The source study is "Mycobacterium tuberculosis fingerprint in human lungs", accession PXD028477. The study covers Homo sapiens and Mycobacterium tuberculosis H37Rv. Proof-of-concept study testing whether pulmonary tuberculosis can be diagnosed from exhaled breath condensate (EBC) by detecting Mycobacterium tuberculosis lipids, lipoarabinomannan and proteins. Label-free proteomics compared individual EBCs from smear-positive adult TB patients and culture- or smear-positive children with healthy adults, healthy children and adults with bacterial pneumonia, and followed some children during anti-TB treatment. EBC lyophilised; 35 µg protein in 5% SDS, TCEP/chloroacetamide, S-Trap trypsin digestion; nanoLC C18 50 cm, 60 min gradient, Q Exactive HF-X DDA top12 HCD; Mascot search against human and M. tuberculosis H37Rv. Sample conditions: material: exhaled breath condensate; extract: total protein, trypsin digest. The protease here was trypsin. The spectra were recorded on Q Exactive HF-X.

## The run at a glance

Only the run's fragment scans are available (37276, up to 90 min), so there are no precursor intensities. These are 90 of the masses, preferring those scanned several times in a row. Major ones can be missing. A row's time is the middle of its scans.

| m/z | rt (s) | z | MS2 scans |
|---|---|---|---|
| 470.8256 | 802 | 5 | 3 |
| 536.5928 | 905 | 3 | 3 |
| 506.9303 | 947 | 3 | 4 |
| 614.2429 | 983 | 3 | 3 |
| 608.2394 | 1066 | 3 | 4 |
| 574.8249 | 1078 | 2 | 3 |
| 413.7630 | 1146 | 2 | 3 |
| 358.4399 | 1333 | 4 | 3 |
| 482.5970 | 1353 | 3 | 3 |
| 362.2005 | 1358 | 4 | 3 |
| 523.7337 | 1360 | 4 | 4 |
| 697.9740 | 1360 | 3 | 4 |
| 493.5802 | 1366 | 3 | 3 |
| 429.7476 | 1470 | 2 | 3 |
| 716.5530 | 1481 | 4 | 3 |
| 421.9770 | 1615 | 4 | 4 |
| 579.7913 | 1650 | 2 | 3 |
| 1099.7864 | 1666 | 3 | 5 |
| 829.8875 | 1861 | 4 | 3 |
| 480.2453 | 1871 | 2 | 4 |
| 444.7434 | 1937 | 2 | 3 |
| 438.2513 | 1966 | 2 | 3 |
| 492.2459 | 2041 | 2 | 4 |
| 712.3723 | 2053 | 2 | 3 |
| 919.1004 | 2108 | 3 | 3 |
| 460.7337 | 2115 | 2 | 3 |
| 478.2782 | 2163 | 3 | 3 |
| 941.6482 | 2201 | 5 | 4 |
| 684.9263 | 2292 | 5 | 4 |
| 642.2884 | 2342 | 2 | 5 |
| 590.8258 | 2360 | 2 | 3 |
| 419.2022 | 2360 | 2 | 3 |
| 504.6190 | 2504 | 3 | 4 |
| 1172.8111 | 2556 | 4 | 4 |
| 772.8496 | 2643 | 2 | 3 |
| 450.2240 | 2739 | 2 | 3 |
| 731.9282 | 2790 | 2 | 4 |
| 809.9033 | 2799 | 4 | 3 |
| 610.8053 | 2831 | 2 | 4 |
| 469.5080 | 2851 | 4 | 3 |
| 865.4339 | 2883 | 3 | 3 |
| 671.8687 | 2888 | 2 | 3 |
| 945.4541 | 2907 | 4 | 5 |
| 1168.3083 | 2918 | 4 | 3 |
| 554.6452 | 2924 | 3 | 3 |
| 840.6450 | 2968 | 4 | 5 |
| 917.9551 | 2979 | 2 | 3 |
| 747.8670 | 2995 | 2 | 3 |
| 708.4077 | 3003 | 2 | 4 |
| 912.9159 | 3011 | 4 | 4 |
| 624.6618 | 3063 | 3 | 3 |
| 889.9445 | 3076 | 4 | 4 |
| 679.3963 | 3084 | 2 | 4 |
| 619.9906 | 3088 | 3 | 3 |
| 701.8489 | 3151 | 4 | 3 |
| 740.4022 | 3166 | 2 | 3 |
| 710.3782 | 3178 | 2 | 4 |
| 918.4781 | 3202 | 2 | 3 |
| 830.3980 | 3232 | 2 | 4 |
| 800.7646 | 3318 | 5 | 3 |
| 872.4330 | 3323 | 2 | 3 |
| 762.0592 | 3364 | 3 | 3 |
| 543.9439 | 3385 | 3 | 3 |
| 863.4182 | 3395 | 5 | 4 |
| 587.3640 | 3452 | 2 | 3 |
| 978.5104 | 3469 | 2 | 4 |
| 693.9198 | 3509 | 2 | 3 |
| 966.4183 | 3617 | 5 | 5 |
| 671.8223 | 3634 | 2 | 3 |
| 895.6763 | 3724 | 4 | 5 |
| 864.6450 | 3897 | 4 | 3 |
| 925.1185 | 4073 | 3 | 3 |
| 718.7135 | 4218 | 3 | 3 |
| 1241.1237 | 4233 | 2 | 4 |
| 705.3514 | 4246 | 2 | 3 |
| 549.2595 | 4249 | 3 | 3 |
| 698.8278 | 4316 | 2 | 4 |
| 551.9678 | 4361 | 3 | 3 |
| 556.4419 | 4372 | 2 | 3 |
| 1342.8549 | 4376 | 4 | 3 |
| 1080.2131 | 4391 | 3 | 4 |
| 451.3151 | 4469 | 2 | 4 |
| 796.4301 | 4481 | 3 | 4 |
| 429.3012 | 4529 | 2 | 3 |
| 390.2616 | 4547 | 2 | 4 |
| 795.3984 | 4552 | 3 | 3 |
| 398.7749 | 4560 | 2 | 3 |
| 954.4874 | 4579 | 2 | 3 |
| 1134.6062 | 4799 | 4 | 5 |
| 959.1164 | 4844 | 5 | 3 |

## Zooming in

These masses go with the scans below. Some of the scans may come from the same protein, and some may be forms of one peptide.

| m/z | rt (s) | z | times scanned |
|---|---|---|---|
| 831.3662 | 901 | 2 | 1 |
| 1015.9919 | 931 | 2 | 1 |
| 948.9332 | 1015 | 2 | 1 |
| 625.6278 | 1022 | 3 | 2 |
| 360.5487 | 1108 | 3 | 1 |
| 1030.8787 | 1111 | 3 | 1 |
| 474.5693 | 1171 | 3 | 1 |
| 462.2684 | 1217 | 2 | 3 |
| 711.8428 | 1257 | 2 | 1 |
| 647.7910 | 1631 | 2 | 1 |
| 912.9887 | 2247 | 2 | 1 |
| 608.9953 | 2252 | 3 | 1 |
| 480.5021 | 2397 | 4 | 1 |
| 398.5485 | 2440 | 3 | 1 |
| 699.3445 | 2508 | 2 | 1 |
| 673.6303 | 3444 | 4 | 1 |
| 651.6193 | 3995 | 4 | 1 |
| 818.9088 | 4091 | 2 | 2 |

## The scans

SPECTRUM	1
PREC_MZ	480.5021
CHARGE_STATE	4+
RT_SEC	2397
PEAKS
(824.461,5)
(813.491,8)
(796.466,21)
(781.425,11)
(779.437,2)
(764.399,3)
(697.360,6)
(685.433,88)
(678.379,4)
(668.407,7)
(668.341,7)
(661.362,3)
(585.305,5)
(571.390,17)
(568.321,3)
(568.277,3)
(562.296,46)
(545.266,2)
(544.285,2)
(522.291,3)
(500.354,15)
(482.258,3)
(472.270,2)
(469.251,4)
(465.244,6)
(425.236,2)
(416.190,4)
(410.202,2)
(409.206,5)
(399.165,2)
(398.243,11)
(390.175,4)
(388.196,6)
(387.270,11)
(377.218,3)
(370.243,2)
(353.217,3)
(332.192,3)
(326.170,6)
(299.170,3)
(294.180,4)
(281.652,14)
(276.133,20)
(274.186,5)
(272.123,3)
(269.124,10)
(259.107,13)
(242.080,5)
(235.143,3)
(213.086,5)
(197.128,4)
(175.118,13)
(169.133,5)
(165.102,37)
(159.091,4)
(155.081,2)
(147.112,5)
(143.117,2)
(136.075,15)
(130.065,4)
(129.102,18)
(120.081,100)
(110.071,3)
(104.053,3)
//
Match: VQFKWYVDGVEVHNAK
Confidence: 0.60
Alternatives: nothing close
Assignments: 110.07 is imm H | 120.08 is imm F | 129.10 is y1-H2O | 136.08 is imm Y | 147.11 is y1 | 159.09 is imm W | 272.12 is internal VDG | 332.19 is y3 | 465.24 is internal VEVH | 469.25 is y4 | 568.32 is y5 | 697.36 is y6

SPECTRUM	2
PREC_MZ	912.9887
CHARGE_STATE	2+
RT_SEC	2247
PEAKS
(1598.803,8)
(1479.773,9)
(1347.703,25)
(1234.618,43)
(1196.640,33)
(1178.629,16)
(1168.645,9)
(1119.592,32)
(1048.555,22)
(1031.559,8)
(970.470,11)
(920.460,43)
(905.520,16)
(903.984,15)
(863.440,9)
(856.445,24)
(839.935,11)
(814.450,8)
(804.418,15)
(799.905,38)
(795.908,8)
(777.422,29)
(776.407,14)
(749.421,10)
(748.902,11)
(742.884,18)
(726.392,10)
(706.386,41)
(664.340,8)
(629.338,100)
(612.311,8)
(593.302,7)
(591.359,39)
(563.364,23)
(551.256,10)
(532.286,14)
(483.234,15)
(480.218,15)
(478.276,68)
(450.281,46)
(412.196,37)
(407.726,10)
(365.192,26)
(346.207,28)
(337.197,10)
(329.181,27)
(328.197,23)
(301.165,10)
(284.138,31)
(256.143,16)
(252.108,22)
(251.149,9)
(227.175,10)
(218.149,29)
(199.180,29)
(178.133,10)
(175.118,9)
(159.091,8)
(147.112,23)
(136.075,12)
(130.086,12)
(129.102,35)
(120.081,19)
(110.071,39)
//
Match: ILGGHLDAKGSFPWQAK
Confidence: 0.99
Alternatives: nothing close
Assignments: 110.07 is imm H | 120.08 is imm F | 129.10 is y1-H2O | 130.09 is y1-NH3 | 147.11 is y1 | 159.09 is imm W | 199.18 is a2 | 218.15 is y2 | 227.18 is b2 | 251.15 is internal HL | 252.11 is internal GGH | 256.14 is internal PW-CO | 284.14 is internal PW | 328.20 is y3-H2O | 329.18 is y3-NH3 | 346.21 is y3 | 365.19 is internal LGGH | 412.20 is internal PWQ | 450.28 is a5 | 478.28 is b5 | 483.23 is internal PWQA | 532.29 is y4 | 563.36 is a6 | 591.36 is b6 | 612.31 is y5-NH3 | 629.34 is y5 | 706.39 is b7 | 742.88 is y13++ | 776.41 is y6 | 777.42 is b8 | 795.91 is b15-NH3++ | 799.91 is y15++ | 804.42 is b15++ | 839.94 is b16++ | 856.45 is y16++ | 863.44 is y7 | 903.98 is precursor-H2O++ | 905.52 is b9 | 920.46 is y8 | 1031.56 is b11-H2O | 1048.56 is y9 | 1119.59 is y10 | 1168.65 is a12 | 1178.63 is b12-H2O | 1196.64 is b12 | 1234.62 is y11 | 1347.70 is y12 | 1479.77 is b14 | 1598.80 is y15

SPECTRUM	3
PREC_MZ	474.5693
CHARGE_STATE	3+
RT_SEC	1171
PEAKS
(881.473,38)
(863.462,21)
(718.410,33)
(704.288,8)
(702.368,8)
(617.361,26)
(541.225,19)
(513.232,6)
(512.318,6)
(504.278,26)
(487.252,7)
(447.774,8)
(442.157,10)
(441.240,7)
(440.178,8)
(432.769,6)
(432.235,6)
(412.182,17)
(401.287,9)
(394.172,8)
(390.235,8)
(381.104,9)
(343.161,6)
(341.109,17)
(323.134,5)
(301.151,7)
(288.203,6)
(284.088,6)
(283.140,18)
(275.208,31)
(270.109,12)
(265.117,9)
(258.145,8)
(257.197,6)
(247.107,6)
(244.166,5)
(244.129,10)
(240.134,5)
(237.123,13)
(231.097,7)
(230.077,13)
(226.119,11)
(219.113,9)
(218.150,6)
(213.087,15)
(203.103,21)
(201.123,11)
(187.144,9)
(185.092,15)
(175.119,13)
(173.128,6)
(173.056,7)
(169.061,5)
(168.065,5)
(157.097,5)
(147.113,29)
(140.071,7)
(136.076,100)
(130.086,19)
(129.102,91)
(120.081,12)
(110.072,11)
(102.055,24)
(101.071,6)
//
Match: TEGD[Dehydrated]GVYTLNDKK
Confidence: 0.40
Alternatives: TE[Dehydrated]GDGVYTLNDKK (confidence 0.30); T[Dehydrated]EGDGVYTLNDKK (confidence 0.15)
These differ only in where the modification sits.
Assignments for the first candidate: 102.06 is imm E | 129.10 is y1-H2O | 130.09 is y1-NH3 | 136.08 is imm Y | 147.11 is y1 | 157.10 is internal GV | 203.10 is a2 | 213.09 is b2-H2O | 230.08 is internal ND | 231.10 is b2 | 237.12 is internal YT-CO | 244.13 is y4-NH3++ | 247.11 is internal YT-H2O | 257.20 is y2-H2O | 265.12 is internal YT | 270.11 is b3-H2O | 275.21 is y2 | 284.09 is internal EGD[Dehydrated] | 341.11 is internal EGD[Dehydrated]G | 343.16 is internal LND | 390.24 is y3 | 432.24 is y7-H2O++ | 441.24 is y7++ | 442.16 is b5 | 487.25 is y4-NH3 | 504.28 is y4 | 513.23 is a6 | 541.23 is b6 | 617.36 is y5 | 704.29 is b7 | 718.41 is y6 | 863.46 is y7-H2O | 881.47 is y7

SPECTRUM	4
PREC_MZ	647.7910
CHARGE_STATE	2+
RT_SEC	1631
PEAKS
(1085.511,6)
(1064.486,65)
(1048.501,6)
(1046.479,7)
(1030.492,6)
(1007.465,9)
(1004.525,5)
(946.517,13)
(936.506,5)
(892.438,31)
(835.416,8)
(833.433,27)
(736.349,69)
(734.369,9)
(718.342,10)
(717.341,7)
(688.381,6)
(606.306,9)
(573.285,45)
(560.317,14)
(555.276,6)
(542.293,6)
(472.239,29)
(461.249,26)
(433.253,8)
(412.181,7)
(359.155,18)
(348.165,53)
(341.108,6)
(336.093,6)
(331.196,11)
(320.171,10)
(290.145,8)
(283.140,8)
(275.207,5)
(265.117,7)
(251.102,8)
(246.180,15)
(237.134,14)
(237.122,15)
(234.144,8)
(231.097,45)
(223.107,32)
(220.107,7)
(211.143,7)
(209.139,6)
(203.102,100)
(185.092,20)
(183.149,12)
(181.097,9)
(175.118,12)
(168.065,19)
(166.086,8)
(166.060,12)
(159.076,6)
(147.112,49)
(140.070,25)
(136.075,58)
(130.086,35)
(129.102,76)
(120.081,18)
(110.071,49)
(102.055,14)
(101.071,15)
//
Match: TEGDGVYTLN[Ammonia-loss]DK
Confidence: 0.75
Alternatives: nothing close
Assignments: 102.06 is imm E | 129.10 is y1-H2O | 130.09 is y1-NH3 | 136.08 is imm Y | 147.11 is y1 | 203.10 is a2 | 231.10 is b2 | 237.12 is internal YT-CO | 265.12 is internal YT | 359.16 is y3 | 472.24 is y4 | 555.28 is y5-H2O | 573.29 is y5 | 718.34 is y6-H2O | 736.35 is y6 | 835.42 is y7 | 892.44 is y8 | 1007.47 is y9 | 1046.48 is y10-H2O | 1064.49 is y10

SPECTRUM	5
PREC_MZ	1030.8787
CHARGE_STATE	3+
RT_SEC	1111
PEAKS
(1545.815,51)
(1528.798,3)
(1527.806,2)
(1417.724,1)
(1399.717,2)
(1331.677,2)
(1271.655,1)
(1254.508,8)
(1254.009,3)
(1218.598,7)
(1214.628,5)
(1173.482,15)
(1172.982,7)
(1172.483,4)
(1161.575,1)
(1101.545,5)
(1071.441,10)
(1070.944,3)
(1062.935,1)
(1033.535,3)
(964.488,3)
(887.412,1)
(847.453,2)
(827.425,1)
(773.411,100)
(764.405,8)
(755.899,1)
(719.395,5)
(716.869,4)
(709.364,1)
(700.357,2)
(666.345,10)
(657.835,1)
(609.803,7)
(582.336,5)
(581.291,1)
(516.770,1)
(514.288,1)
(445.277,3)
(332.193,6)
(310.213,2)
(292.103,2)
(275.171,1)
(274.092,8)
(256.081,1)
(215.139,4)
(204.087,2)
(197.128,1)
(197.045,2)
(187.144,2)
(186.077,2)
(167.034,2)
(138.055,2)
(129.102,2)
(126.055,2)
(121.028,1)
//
Match: FLAIFDAVLTPFLN[Deamidated]PVVYTFRNKEM[Oxidation]K
Confidence: 0.25
Alternatives: FLAIFDAVLTPFLNPVVYTFRNKEM[Oxidation]K picked at isotope +1 (confidence 0.10)
The extra dalton could be deamidation or an isotope peak.
Assignments for the first candidate: 129.10 is y1-H2O | 332.19 is b3 | 445.28 is b4 | 657.84 is y10-NH3++ | 666.35 is y10++ | 755.90 is y12-NH3++ | 764.41 is y12++ | 1331.68 is y10 | 1527.81 is y12 | 1528.80 is y12 isotope | 1545.82 is b14-H2O

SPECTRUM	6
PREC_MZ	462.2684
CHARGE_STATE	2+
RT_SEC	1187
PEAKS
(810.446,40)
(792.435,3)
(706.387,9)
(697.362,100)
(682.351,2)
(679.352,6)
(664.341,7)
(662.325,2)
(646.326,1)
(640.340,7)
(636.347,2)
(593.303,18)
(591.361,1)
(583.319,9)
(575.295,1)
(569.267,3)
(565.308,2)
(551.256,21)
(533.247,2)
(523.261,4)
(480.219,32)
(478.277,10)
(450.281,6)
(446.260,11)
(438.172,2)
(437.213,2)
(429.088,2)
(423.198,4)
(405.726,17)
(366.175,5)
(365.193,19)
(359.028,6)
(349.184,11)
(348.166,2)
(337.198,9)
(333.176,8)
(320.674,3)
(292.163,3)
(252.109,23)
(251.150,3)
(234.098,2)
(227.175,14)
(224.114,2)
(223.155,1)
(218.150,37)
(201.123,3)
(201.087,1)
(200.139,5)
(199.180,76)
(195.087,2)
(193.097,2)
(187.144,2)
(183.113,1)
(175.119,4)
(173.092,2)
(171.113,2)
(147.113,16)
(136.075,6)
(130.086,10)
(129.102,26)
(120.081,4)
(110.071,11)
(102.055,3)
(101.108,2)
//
Compared with scan 2, the neutral mass is about 901.44 Da lighter. The peaks in common include scan 2's b2, b5, b6, b7, y1 and y2. Shifted by that mass, divided by the ion's charge: scan 2's y11 to 333.18 (y3 here), y12 to 446.26 (y4 here), y13++ to 292.16 (y5++ here), y15 to 697.36 (y7 here), y15++ to 349.18 (y7++ here).
Match: ILGGHLDAK
Confidence: 0.99
Alternatives: nothing close
Assignments: 101.11 is imm K | 110.07 is imm H | 129.10 is y1-H2O | 130.09 is y1-NH3 | 147.11 is y1 | 171.11 is internal LG | 195.09 is internal GH | 199.18 is a2 | 200.14 is y2-H2O | 201.12 is y2-NH3 | 218.15 is y2 | 223.16 is internal HL-CO | 227.18 is b2 | 251.15 is internal HL | 252.11 is internal GGH | 292.16 is y5++ | 320.67 is y6++ | 333.18 is y3 | 349.18 is y7++ | 365.19 is internal LGGH | 366.18 is internal HLD | 405.73 is y8++ | 423.20 is internal GHLD | 437.21 is internal HLDA | 446.26 is y4 | 450.28 is a5 | 478.28 is b5 | 565.31 is y5-H2O | 583.32 is y5 | 591.36 is b6 | 640.34 is y6 | 679.35 is y7-H2O | 697.36 is y7 | 706.39 is b7 | 792.44 is y8-H2O | 810.45 is y8

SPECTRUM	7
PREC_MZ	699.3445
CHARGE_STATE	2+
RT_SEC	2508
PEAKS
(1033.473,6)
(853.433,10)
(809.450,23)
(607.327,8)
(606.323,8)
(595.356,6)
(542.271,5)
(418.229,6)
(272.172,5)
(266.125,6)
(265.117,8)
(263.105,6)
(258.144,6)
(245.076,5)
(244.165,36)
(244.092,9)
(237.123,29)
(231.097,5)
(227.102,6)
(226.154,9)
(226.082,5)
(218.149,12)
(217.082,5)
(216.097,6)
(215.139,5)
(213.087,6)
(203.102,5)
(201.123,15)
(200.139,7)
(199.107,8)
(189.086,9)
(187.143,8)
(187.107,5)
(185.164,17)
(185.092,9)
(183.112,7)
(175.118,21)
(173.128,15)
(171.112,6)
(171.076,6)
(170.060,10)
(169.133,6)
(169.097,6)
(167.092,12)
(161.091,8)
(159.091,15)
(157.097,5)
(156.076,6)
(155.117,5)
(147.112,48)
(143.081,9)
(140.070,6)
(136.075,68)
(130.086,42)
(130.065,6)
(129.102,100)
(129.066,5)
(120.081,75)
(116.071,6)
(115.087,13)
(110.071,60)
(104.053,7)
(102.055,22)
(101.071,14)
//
Match: TSDQIH[Carbamidomethyl]FFFAK
Confidence: 0.70
Alternatives: nothing close
Assignments: 101.07 is imm Q | 110.07 is imm H | 120.08 is imm F | 129.10 is y1-H2O | 130.09 is y1-NH3 | 147.11 is y1 | 161.09 is a2 | 171.08 is b2-H2O | 189.09 is b2 | 200.14 is y2-H2O | 201.12 is y2-NH3 | 218.15 is y2 | 853.43 is y6 | 1033.47 is b8

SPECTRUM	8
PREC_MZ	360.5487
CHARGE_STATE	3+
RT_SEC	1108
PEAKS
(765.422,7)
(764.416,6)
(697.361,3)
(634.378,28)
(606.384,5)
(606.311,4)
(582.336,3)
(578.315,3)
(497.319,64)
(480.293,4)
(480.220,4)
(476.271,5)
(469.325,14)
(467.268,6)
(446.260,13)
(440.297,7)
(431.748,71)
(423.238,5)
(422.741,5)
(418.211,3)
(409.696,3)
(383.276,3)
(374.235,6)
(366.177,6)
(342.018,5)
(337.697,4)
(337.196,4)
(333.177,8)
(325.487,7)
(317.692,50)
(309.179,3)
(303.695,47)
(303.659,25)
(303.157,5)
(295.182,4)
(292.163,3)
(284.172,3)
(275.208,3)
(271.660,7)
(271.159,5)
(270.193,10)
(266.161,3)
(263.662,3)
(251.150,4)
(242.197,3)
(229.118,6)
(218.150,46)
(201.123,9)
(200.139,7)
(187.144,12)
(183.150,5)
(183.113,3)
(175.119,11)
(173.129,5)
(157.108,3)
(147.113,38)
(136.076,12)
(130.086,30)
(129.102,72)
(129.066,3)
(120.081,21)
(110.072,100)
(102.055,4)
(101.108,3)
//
Relative to scan 6, the neutral mass is about 156.10 Da heavier. Shared peaks include scan 6's y1, y2, y3, y4, y5++ and y7. Shifted by that mass: scan 6's b2 to 383.28 (b3 here), b5 to 634.38 (b6 here).
Match: RILGGHLDAK
Confidence: 0.99
Alternatives: nothing close
Assignments: 101.11 is imm K | 110.07 is imm H | 129.10 is y1-H2O | 130.09 is y1-NH3 | 147.11 is y1 | 200.14 is y2-H2O | 201.12 is y2-NH3 | 218.15 is y2 | 229.12 is internal LD | 242.20 is a2 | 251.15 is internal HL | 270.19 is b2 | 292.16 is y5++ | 309.18 is b6-NH3++ | 317.69 is b6++ | 333.18 is y3 | 366.18 is internal HLD | 374.24 is b7++ | 383.28 is b3 | 422.74 is b8-H2O++ | 423.24 is b8-NH3++ | 431.75 is b8++ | 440.30 is b4 | 446.26 is y4 | 467.27 is b9++ | 469.33 is a5 | 480.29 is b5-NH3 | 497.32 is b5 | 606.38 is a6 | 634.38 is b6 | 697.36 is y7

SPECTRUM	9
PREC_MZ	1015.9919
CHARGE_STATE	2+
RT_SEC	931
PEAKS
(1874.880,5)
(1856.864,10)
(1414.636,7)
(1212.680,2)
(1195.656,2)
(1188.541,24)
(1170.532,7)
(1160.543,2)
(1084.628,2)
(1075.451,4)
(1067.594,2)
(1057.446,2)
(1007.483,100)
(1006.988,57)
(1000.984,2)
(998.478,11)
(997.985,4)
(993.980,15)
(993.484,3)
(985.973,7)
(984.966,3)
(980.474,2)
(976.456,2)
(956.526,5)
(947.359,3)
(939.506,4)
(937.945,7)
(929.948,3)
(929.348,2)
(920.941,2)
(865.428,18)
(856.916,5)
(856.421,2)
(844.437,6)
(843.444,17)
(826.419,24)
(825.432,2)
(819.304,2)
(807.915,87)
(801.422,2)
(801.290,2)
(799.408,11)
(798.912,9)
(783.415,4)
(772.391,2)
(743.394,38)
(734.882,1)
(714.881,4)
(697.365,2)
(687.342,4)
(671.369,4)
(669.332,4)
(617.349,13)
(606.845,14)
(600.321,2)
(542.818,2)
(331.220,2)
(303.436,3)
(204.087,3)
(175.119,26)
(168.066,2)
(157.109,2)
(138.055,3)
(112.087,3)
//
Match: ATEDEGSEQKIPEATNRR
Confidence: 0.99
Alternatives: nothing close
Assignments: 112.09 is imm R-NH3 | 157.11 is y1-H2O | 175.12 is y1 | 331.22 is y2 | 542.82 is y9++ | 600.32 is y5-NH3 | 606.85 is y10++ | 617.35 is y5 | 669.33 is internal PEATNR | 671.37 is y11++ | 714.88 is y12++ | 734.88 is y13-NH3++ | 743.39 is y13++ | 798.91 is y14-H2O++ | 799.41 is y14-NH3++ | 801.29 is b8-H2O | 807.92 is y14++ | 819.30 is b8 | 825.43 is y7-H2O | 826.42 is y7-NH3 | 843.44 is y7 | 856.42 is y15-H2O++ | 856.92 is y15-NH3++ | 865.43 is y15++ | 920.94 is y16-H2O++ | 929.35 is b9-H2O | 929.95 is y16++ | 939.51 is y8-NH3 | 947.36 is b9 | 956.53 is y8 | 980.47 is y17++ | 1006.99 is precursor-H2O++ | 1007.48 is precursor-NH3++ | 1057.45 is b10-H2O | 1067.59 is y9-NH3 | 1075.45 is b10 | 1084.63 is y9 | 1160.54 is a11 | 1170.53 is b11-H2O | 1188.54 is b11 | 1195.66 is y10-NH3 | 1212.68 is y10 | 1414.64 is b13 | 1856.86 is b17

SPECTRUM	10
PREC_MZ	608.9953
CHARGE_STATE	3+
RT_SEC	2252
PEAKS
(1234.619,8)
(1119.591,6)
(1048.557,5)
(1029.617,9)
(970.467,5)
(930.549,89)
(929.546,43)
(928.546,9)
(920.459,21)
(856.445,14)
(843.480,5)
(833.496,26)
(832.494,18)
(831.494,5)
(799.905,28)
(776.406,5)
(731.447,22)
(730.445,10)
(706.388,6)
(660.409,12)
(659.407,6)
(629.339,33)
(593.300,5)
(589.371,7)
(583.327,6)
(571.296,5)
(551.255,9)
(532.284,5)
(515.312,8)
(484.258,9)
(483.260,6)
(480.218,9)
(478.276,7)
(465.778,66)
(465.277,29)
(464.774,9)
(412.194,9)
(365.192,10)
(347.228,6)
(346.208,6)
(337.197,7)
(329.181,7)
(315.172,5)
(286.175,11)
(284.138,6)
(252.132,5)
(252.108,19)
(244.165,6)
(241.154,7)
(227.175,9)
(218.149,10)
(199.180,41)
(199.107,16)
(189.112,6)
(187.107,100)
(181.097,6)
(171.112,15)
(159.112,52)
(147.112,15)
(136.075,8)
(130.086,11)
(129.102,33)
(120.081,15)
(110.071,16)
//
The same neutral mass as scan 2, at another charge and at about the same time. Shared peaks include scan 2's y5, y6, y8, y9, y10, y11, y15++ and y16++.
Match: ILGGHLDAKGSFPWQAK
Confidence: 0.99
Alternatives: nothing close
Assignments: 110.07 is imm H | 120.08 is imm F | 129.10 is y1-H2O | 130.09 is y1-NH3 | 147.11 is y1 | 199.18 is a2 | 218.15 is y2 | 227.18 is b2 | 252.11 is internal GGH | 315.17 is y5++ | 329.18 is y3-NH3 | 346.21 is y3 | 365.19 is internal LGGH | 412.19 is internal PWQ | 478.28 is b5 | 532.28 is y4 | 571.30 is y16+++ | 629.34 is y5 | 706.39 is b7 | 776.41 is y6 | 799.91 is y15++ | 856.45 is y16++ | 920.46 is y8 | 1048.56 is y9 | 1119.59 is y10 | 1234.62 is y11

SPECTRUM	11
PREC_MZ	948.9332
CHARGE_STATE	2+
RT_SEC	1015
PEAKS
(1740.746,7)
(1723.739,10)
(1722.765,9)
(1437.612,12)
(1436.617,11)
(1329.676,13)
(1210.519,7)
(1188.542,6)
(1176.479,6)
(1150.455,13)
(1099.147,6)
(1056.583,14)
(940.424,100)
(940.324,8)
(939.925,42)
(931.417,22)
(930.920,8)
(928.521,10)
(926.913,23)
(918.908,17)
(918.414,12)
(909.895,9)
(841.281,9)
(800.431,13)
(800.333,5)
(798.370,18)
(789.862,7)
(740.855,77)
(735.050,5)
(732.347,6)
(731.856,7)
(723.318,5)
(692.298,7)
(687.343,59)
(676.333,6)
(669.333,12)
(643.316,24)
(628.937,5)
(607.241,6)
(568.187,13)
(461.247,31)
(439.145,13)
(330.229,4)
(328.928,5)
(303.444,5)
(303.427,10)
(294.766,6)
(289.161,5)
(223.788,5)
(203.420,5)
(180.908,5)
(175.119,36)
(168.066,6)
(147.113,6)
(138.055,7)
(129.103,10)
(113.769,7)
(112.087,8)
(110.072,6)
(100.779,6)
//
Match: ATEDEGSEQKIPEATNR + a sodium ion in place of a proton (+21.982 Da) (site open)
Confidence: 0.90
Alternatives: nothing close
Assignments: 112.09 is imm R-NH3 | 175.12 is y1 | 289.16 is y2 | 439.15 is b4 | 461.25 is y4 | 568.19 is b5 | 669.33 is y6-H2O | 687.34 is y6 | 800.43 is y7 | 841.28 is b8 | 928.52 is y8 | 939.93 is precursor-H2O++ | 940.42 is precursor-NH3++ | 1056.58 is y9 | 1210.52 is b11 | 1329.68 is y12 | 1436.62 is b13 | 1437.61 is b13 isotope

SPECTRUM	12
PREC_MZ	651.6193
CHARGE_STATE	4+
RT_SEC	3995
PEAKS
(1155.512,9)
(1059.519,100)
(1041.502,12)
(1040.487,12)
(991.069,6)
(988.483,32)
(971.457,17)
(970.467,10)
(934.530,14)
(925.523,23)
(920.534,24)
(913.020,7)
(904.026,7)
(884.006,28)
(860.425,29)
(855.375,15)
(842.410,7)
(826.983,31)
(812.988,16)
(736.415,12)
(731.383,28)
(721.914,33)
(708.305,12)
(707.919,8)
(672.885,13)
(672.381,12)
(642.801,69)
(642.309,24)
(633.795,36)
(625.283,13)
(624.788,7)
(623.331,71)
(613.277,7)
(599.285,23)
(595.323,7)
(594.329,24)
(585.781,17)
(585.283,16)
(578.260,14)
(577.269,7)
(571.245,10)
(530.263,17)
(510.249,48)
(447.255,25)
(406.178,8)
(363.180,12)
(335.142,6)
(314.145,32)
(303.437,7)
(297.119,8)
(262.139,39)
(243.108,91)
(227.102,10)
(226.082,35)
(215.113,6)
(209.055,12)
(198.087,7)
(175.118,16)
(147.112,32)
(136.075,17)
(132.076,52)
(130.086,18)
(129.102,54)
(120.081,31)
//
Match: ANRPFLVFIREVPLNTIIFMGR
Confidence: 0.90
Alternatives: nothing close
Assignments: 120.08 is imm F | 175.12 is y1 | 215.11 is y2-NH3 | 363.18 is y3 | 510.25 is y4 | 623.33 is y5 | 672.38 is b11++ | 672.89 is b11++ isotope | 721.91 is b12++ | 736.42 is y6 | 826.98 is b14++ | 884.01 is b15++ | 925.52 is b16-H2O++ | 934.53 is b16++ | 991.07 is b17++

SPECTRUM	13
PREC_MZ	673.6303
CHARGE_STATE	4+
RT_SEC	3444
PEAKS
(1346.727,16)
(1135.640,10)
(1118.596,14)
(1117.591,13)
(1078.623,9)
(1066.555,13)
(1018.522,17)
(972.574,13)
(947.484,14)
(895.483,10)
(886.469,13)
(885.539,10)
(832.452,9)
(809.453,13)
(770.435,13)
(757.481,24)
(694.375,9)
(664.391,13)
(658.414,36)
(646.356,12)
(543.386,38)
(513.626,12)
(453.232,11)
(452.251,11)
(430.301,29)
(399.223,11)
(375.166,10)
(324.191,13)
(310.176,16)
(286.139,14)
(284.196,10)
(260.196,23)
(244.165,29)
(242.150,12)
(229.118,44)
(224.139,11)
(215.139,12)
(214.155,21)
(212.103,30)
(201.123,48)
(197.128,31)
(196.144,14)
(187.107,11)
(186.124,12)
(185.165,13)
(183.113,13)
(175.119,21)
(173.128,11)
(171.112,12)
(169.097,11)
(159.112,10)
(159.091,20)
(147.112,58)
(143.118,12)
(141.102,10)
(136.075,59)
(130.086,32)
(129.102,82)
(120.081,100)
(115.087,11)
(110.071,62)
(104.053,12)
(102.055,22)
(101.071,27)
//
Match: QLVEIEK[Carbamidomethyl]VVLHPNYSQVDIGLIK
Confidence: 0.60
Alternatives: QLVEIEKVVLH[Carbamidomethyl]PNYSQVDIGLIK (confidence 0.10)
These differ only in where the modification sits.
Assignments for the first candidate: 101.07 is a1 | 102.06 is imm E | 110.07 is imm H | 129.10 is y1-H2O | 130.09 is y1-NH3 | 136.08 is imm Y | 143.12 is internal IG-CO | 147.11 is y1 | 171.11 is internal IG | 201.12 is internal VE-CO | 212.10 is internal PN | 214.16 is a2 | 224.14 is b2-H2O | 229.12 is internal VE | 242.15 is b2 | 260.20 is y2 | 284.20 is internal IGL | 286.14 is internal DIG | 324.19 is b3-NH3 | 375.17 is internal PNY | 399.22 is internal DIGL | 430.30 is y4 | 452.25 is b4-H2O | 453.23 is b4-NH3 | 543.39 is y5 | 658.41 is y6 | 664.39 is b11-H2O++ | 694.38 is b6-H2O | 757.48 is y7 | 770.44 is b13-NH3++ | 885.54 is y8 | 895.48 is b15-NH3++ | 972.57 is y9 | 1066.56 is b18-NH3++ | 1078.62 is b9-NH3 | 1118.60 is y10-NH3 | 1135.64 is y10 | 1346.73 is y12

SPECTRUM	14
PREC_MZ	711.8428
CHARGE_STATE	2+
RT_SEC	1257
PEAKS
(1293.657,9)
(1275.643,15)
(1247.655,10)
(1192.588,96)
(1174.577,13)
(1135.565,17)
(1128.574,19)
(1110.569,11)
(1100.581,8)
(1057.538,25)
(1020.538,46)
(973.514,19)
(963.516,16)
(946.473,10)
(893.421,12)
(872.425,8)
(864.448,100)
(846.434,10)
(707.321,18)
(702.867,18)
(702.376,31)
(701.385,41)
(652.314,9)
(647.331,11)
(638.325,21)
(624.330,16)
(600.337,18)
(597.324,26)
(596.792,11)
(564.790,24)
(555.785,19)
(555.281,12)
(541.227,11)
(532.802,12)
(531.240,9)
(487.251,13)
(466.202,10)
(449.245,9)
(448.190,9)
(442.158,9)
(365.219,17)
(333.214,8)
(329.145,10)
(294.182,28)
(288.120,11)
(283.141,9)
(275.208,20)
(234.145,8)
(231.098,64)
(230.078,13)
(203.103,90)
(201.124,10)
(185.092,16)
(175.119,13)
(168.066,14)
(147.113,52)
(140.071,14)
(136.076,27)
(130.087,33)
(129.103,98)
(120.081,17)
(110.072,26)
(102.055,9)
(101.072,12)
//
Match: TEGDGVYTLN[Ammonia-loss]DKK
Confidence: 0.75
Alternatives: nothing close
Assignments: 102.06 is imm E | 129.10 is y1-H2O | 130.09 is y1-NH3 | 136.08 is imm Y | 147.11 is y1 | 203.10 is a2 | 230.08 is internal GDG | 231.10 is b2 | 275.21 is y2 | 288.12 is b3 | 329.15 is internal GDGV | 442.16 is b5-H2O | 487.25 is y4 | 541.23 is b6-H2O | 596.79 is y11++ | 600.34 is y5 | 652.31 is y12-H2O++ | 701.39 is y6 | 846.43 is y7-H2O | 864.45 is y7 | 963.52 is y8 | 1020.54 is y9 | 1135.57 is y10 | 1174.58 is y11-H2O | 1192.59 is y11

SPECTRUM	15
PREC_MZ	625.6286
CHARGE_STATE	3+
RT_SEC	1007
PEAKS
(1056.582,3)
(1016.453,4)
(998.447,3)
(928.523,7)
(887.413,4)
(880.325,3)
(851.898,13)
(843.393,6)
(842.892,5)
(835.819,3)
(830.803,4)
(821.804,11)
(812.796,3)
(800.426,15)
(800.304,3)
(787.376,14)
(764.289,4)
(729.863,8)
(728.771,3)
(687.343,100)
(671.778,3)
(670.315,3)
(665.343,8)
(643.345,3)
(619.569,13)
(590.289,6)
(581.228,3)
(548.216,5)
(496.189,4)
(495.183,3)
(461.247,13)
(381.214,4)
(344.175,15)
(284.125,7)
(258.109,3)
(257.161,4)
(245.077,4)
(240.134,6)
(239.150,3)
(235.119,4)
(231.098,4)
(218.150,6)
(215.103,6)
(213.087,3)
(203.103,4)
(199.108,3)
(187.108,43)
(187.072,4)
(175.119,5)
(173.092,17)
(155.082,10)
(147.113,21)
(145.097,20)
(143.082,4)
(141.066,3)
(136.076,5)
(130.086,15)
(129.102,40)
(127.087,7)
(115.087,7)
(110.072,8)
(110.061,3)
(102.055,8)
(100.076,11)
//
Compared with scan 11, the neutral mass is about 21.99 Da lighter. Recurring here: scan 11's y1, y4, y6, y7, y8 and y9.
Match: ATEDEGSEQKIPEATNR
Confidence: 0.99
Alternatives: nothing close
Assignments: 102.06 is imm E | 145.10 is a2 | 155.08 is b2-H2O | 173.09 is b2 | 175.12 is y1 | 187.07 is internal EG | 203.10 is internal TE-CO | 213.09 is internal TE-H2O | 231.10 is internal TE | 245.08 is internal ED | 257.16 is internal QK | 258.11 is internal EQ | 284.13 is b3-H2O | 344.18 is y6++ | 461.25 is y4 | 590.29 is y5 | 665.34 is y12++ | 670.32 is y6-NH3 | 687.34 is y6 | 729.86 is y13++ | 787.38 is y14++ | 800.43 is y7 | 842.89 is y15-H2O++ | 843.39 is y15-H2O++ isotope | 851.90 is y15++ | 928.52 is y8 | 1056.58 is y9

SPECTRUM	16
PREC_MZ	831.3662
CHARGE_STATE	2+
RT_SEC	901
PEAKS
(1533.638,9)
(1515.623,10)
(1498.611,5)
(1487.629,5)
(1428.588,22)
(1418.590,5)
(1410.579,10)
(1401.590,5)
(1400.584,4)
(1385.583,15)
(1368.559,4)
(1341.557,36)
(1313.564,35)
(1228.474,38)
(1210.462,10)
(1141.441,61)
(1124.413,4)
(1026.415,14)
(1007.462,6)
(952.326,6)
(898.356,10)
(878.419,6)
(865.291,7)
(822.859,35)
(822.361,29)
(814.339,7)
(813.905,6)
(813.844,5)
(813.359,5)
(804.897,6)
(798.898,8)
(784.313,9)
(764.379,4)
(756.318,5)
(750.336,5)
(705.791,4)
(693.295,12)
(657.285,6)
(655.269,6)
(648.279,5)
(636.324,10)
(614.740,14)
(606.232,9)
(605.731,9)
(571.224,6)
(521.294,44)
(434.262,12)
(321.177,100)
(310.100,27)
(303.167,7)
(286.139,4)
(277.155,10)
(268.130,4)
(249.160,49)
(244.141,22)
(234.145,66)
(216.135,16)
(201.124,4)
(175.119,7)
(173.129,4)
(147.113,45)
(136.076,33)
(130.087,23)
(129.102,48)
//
Match: KSSYMQDS[Formyl]ADISSSK
Confidence: 0.55
Alternatives: KSSYMQDS[Formyl]AIDSSSK (confidence 0.10)
These differ by one swap of neighbours.
Assignments for the first candidate: 129.10 is y1-H2O | 130.09 is y1-NH3 | 136.08 is imm Y | 147.11 is y1 | 173.13 is internal IS-CO | 201.12 is internal IS | 216.14 is b2 | 234.15 is y2 | 286.14 is b3-NH3 | 303.17 is b3 | 321.18 is y3 | 521.29 is y5 | 571.22 is b10++ | 636.32 is y6 | 705.79 is b13-H2O++ | 822.36 is precursor-H2O++ | 822.86 is precursor-NH3++ | 1026.42 is b9 | 1124.41 is b10-NH3 | 1141.44 is b10 | 1313.56 is a12 | 1341.56 is b12 | 1410.58 is b13-H2O | 1428.59 is b13 | 1487.63 is a14 | 1498.61 is b14-NH3 | 1515.62 is b14 | 1533.64 is y14

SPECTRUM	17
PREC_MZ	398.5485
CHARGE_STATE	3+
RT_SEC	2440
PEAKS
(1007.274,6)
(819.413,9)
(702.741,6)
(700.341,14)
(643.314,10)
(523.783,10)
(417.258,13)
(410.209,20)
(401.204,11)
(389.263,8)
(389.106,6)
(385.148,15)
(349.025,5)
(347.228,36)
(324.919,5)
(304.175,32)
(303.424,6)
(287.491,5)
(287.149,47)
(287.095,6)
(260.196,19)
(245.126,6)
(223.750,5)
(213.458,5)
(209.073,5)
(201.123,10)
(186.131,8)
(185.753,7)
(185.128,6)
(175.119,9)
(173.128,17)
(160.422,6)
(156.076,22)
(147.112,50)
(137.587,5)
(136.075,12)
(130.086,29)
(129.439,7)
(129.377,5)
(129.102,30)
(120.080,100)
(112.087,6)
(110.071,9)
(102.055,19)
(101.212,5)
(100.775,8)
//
Match: FRIED[Dehydrated]GFSLK
Confidence: 0.55
Alternatives: FRIE[Dehydrated]DGFSLK (confidence 0.30)
These differ only in where the modification sits.
Assignments for the first candidate: 102.06 is imm E | 112.09 is imm R-NH3 | 120.08 is imm F | 129.10 is y1-H2O | 130.09 is y1-NH3 | 147.11 is y1 | 173.13 is internal SL-CO | 201.12 is internal SL | 260.20 is y2 | 287.15 is b2-NH3 | 304.18 is b2 | 347.23 is y3 | 389.26 is a3 | 417.26 is b3 | 523.78 is y9++ | 643.31 is b5 | 700.34 is b6

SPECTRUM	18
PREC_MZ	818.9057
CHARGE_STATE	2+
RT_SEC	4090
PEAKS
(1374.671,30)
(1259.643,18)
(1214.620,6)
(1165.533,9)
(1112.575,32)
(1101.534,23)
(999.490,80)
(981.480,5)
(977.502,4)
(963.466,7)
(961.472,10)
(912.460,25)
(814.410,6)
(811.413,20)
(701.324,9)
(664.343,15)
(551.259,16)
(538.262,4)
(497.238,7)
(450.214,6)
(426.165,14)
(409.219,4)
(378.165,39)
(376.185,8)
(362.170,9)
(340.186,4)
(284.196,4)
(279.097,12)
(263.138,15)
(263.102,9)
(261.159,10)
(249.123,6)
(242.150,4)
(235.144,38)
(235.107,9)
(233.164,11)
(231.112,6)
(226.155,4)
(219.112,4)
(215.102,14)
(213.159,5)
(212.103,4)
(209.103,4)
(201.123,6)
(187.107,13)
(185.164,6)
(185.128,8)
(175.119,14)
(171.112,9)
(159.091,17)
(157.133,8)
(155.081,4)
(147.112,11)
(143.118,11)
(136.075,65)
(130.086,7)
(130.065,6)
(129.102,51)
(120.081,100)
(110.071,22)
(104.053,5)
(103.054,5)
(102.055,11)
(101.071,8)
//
Match: VYDFLSTFITSGMR
Confidence: 0.99
Alternatives: nothing close
Assignments: 104.05 is imm M | 120.08 is imm F | 136.08 is imm Y | 175.12 is y1 | 201.12 is internal LS | 231.11 is internal TF-H2O | 233.16 is internal FL-CO | 235.11 is internal DF-CO | 235.14 is a2 | 249.12 is internal TF | 261.16 is internal FL | 263.10 is internal DF | 263.14 is b2 | 279.10 is internal YD | 376.19 is internal DFL | 378.17 is b3 | 426.17 is internal YDF | 450.21 is y4 | 551.26 is y5 | 664.34 is y6 | 811.41 is y7 | 912.46 is y8 | 981.48 is y9-H2O | 999.49 is y9 | 1112.58 is y10 | 1259.64 is y11 | 1374.67 is y12

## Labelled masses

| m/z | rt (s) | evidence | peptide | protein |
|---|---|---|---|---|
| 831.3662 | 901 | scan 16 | KSSYMQDS[Formyl]ADISSSK (uncertain) | - |
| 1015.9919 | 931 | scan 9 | ATEDEGSEQKIPEATNRR | SERPINC1 |
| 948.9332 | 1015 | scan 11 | ATEDEGSEQKIPEATNR and a sodium ion in place of a proton (+21.982 Da), position not fixed by the fragments | SERPINC1 |
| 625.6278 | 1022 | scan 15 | ATEDEGSEQKIPEATNR | SERPINC1 |
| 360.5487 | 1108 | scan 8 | RILGGHLDAK | HP (or a close relative) |
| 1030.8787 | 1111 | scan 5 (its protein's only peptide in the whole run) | FLAIFDAVLTPFLN[Deamidated]PVVYTFRNKEM[Oxidation]K (only a guess) | OR4F21 (or a close relative), if the peptide is right (rests on one peptide) |
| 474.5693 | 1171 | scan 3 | TEGD[Dehydrated]GVYTLNDKK (site uncertain) | HP (or a close relative) |
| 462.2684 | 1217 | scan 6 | ILGGHLDAK | HP (or a close relative) |
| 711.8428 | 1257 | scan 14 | TEGDGVYTLN[Ammonia-loss]DKK (uncertain) | HP (or a close relative), if the peptide is right |
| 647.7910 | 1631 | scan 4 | TEGDGVYTLN[Ammonia-loss]DK (uncertain) | HP (or a close relative), if the peptide is right |
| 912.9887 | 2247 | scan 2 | ILGGHLDAKGSFPWQAK | HP (or a close relative) |
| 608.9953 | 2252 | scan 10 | ILGGHLDAKGSFPWQAK | HP (or a close relative) |
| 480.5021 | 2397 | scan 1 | VQFKWYVDGVEVHNAK (uncertain) | IGHG3, if the peptide is right |
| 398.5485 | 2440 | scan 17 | FRIED[Dehydrated]GFSLK (site uncertain) | SERPINC1 |
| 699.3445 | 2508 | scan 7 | TSDQIH[Carbamidomethyl]FFFAK (uncertain) | SERPINC1, if the peptide is right |
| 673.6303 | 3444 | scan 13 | QLVEIEK[Carbamidomethyl]VVLHPNYSQVDIGLIK (uncertain) | HP, if the peptide is right |
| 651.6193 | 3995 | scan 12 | ANRPFLVFIREVPLNTIIFMGR | SERPINC1 |
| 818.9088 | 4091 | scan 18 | VYDFLSTFITSGMR | PLTP |

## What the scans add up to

- Scans 2, 3, 6, 8 and 10: 4 peptides of Haptoglobin (HP, P00738). These scans cover residues 60-72 and 161-178 of its 406 residues. Each could also come from a close relative. Scans 4, 13 and 14 may belong here too.
- Scans 9, 11, 12, 15 and 17: 4 peptides of Antithrombin-III (SERPINC1, P01008). These scans cover residues 62-79, 355-364 and 436-457 of its 464 residues. Scan 7 may belong here too.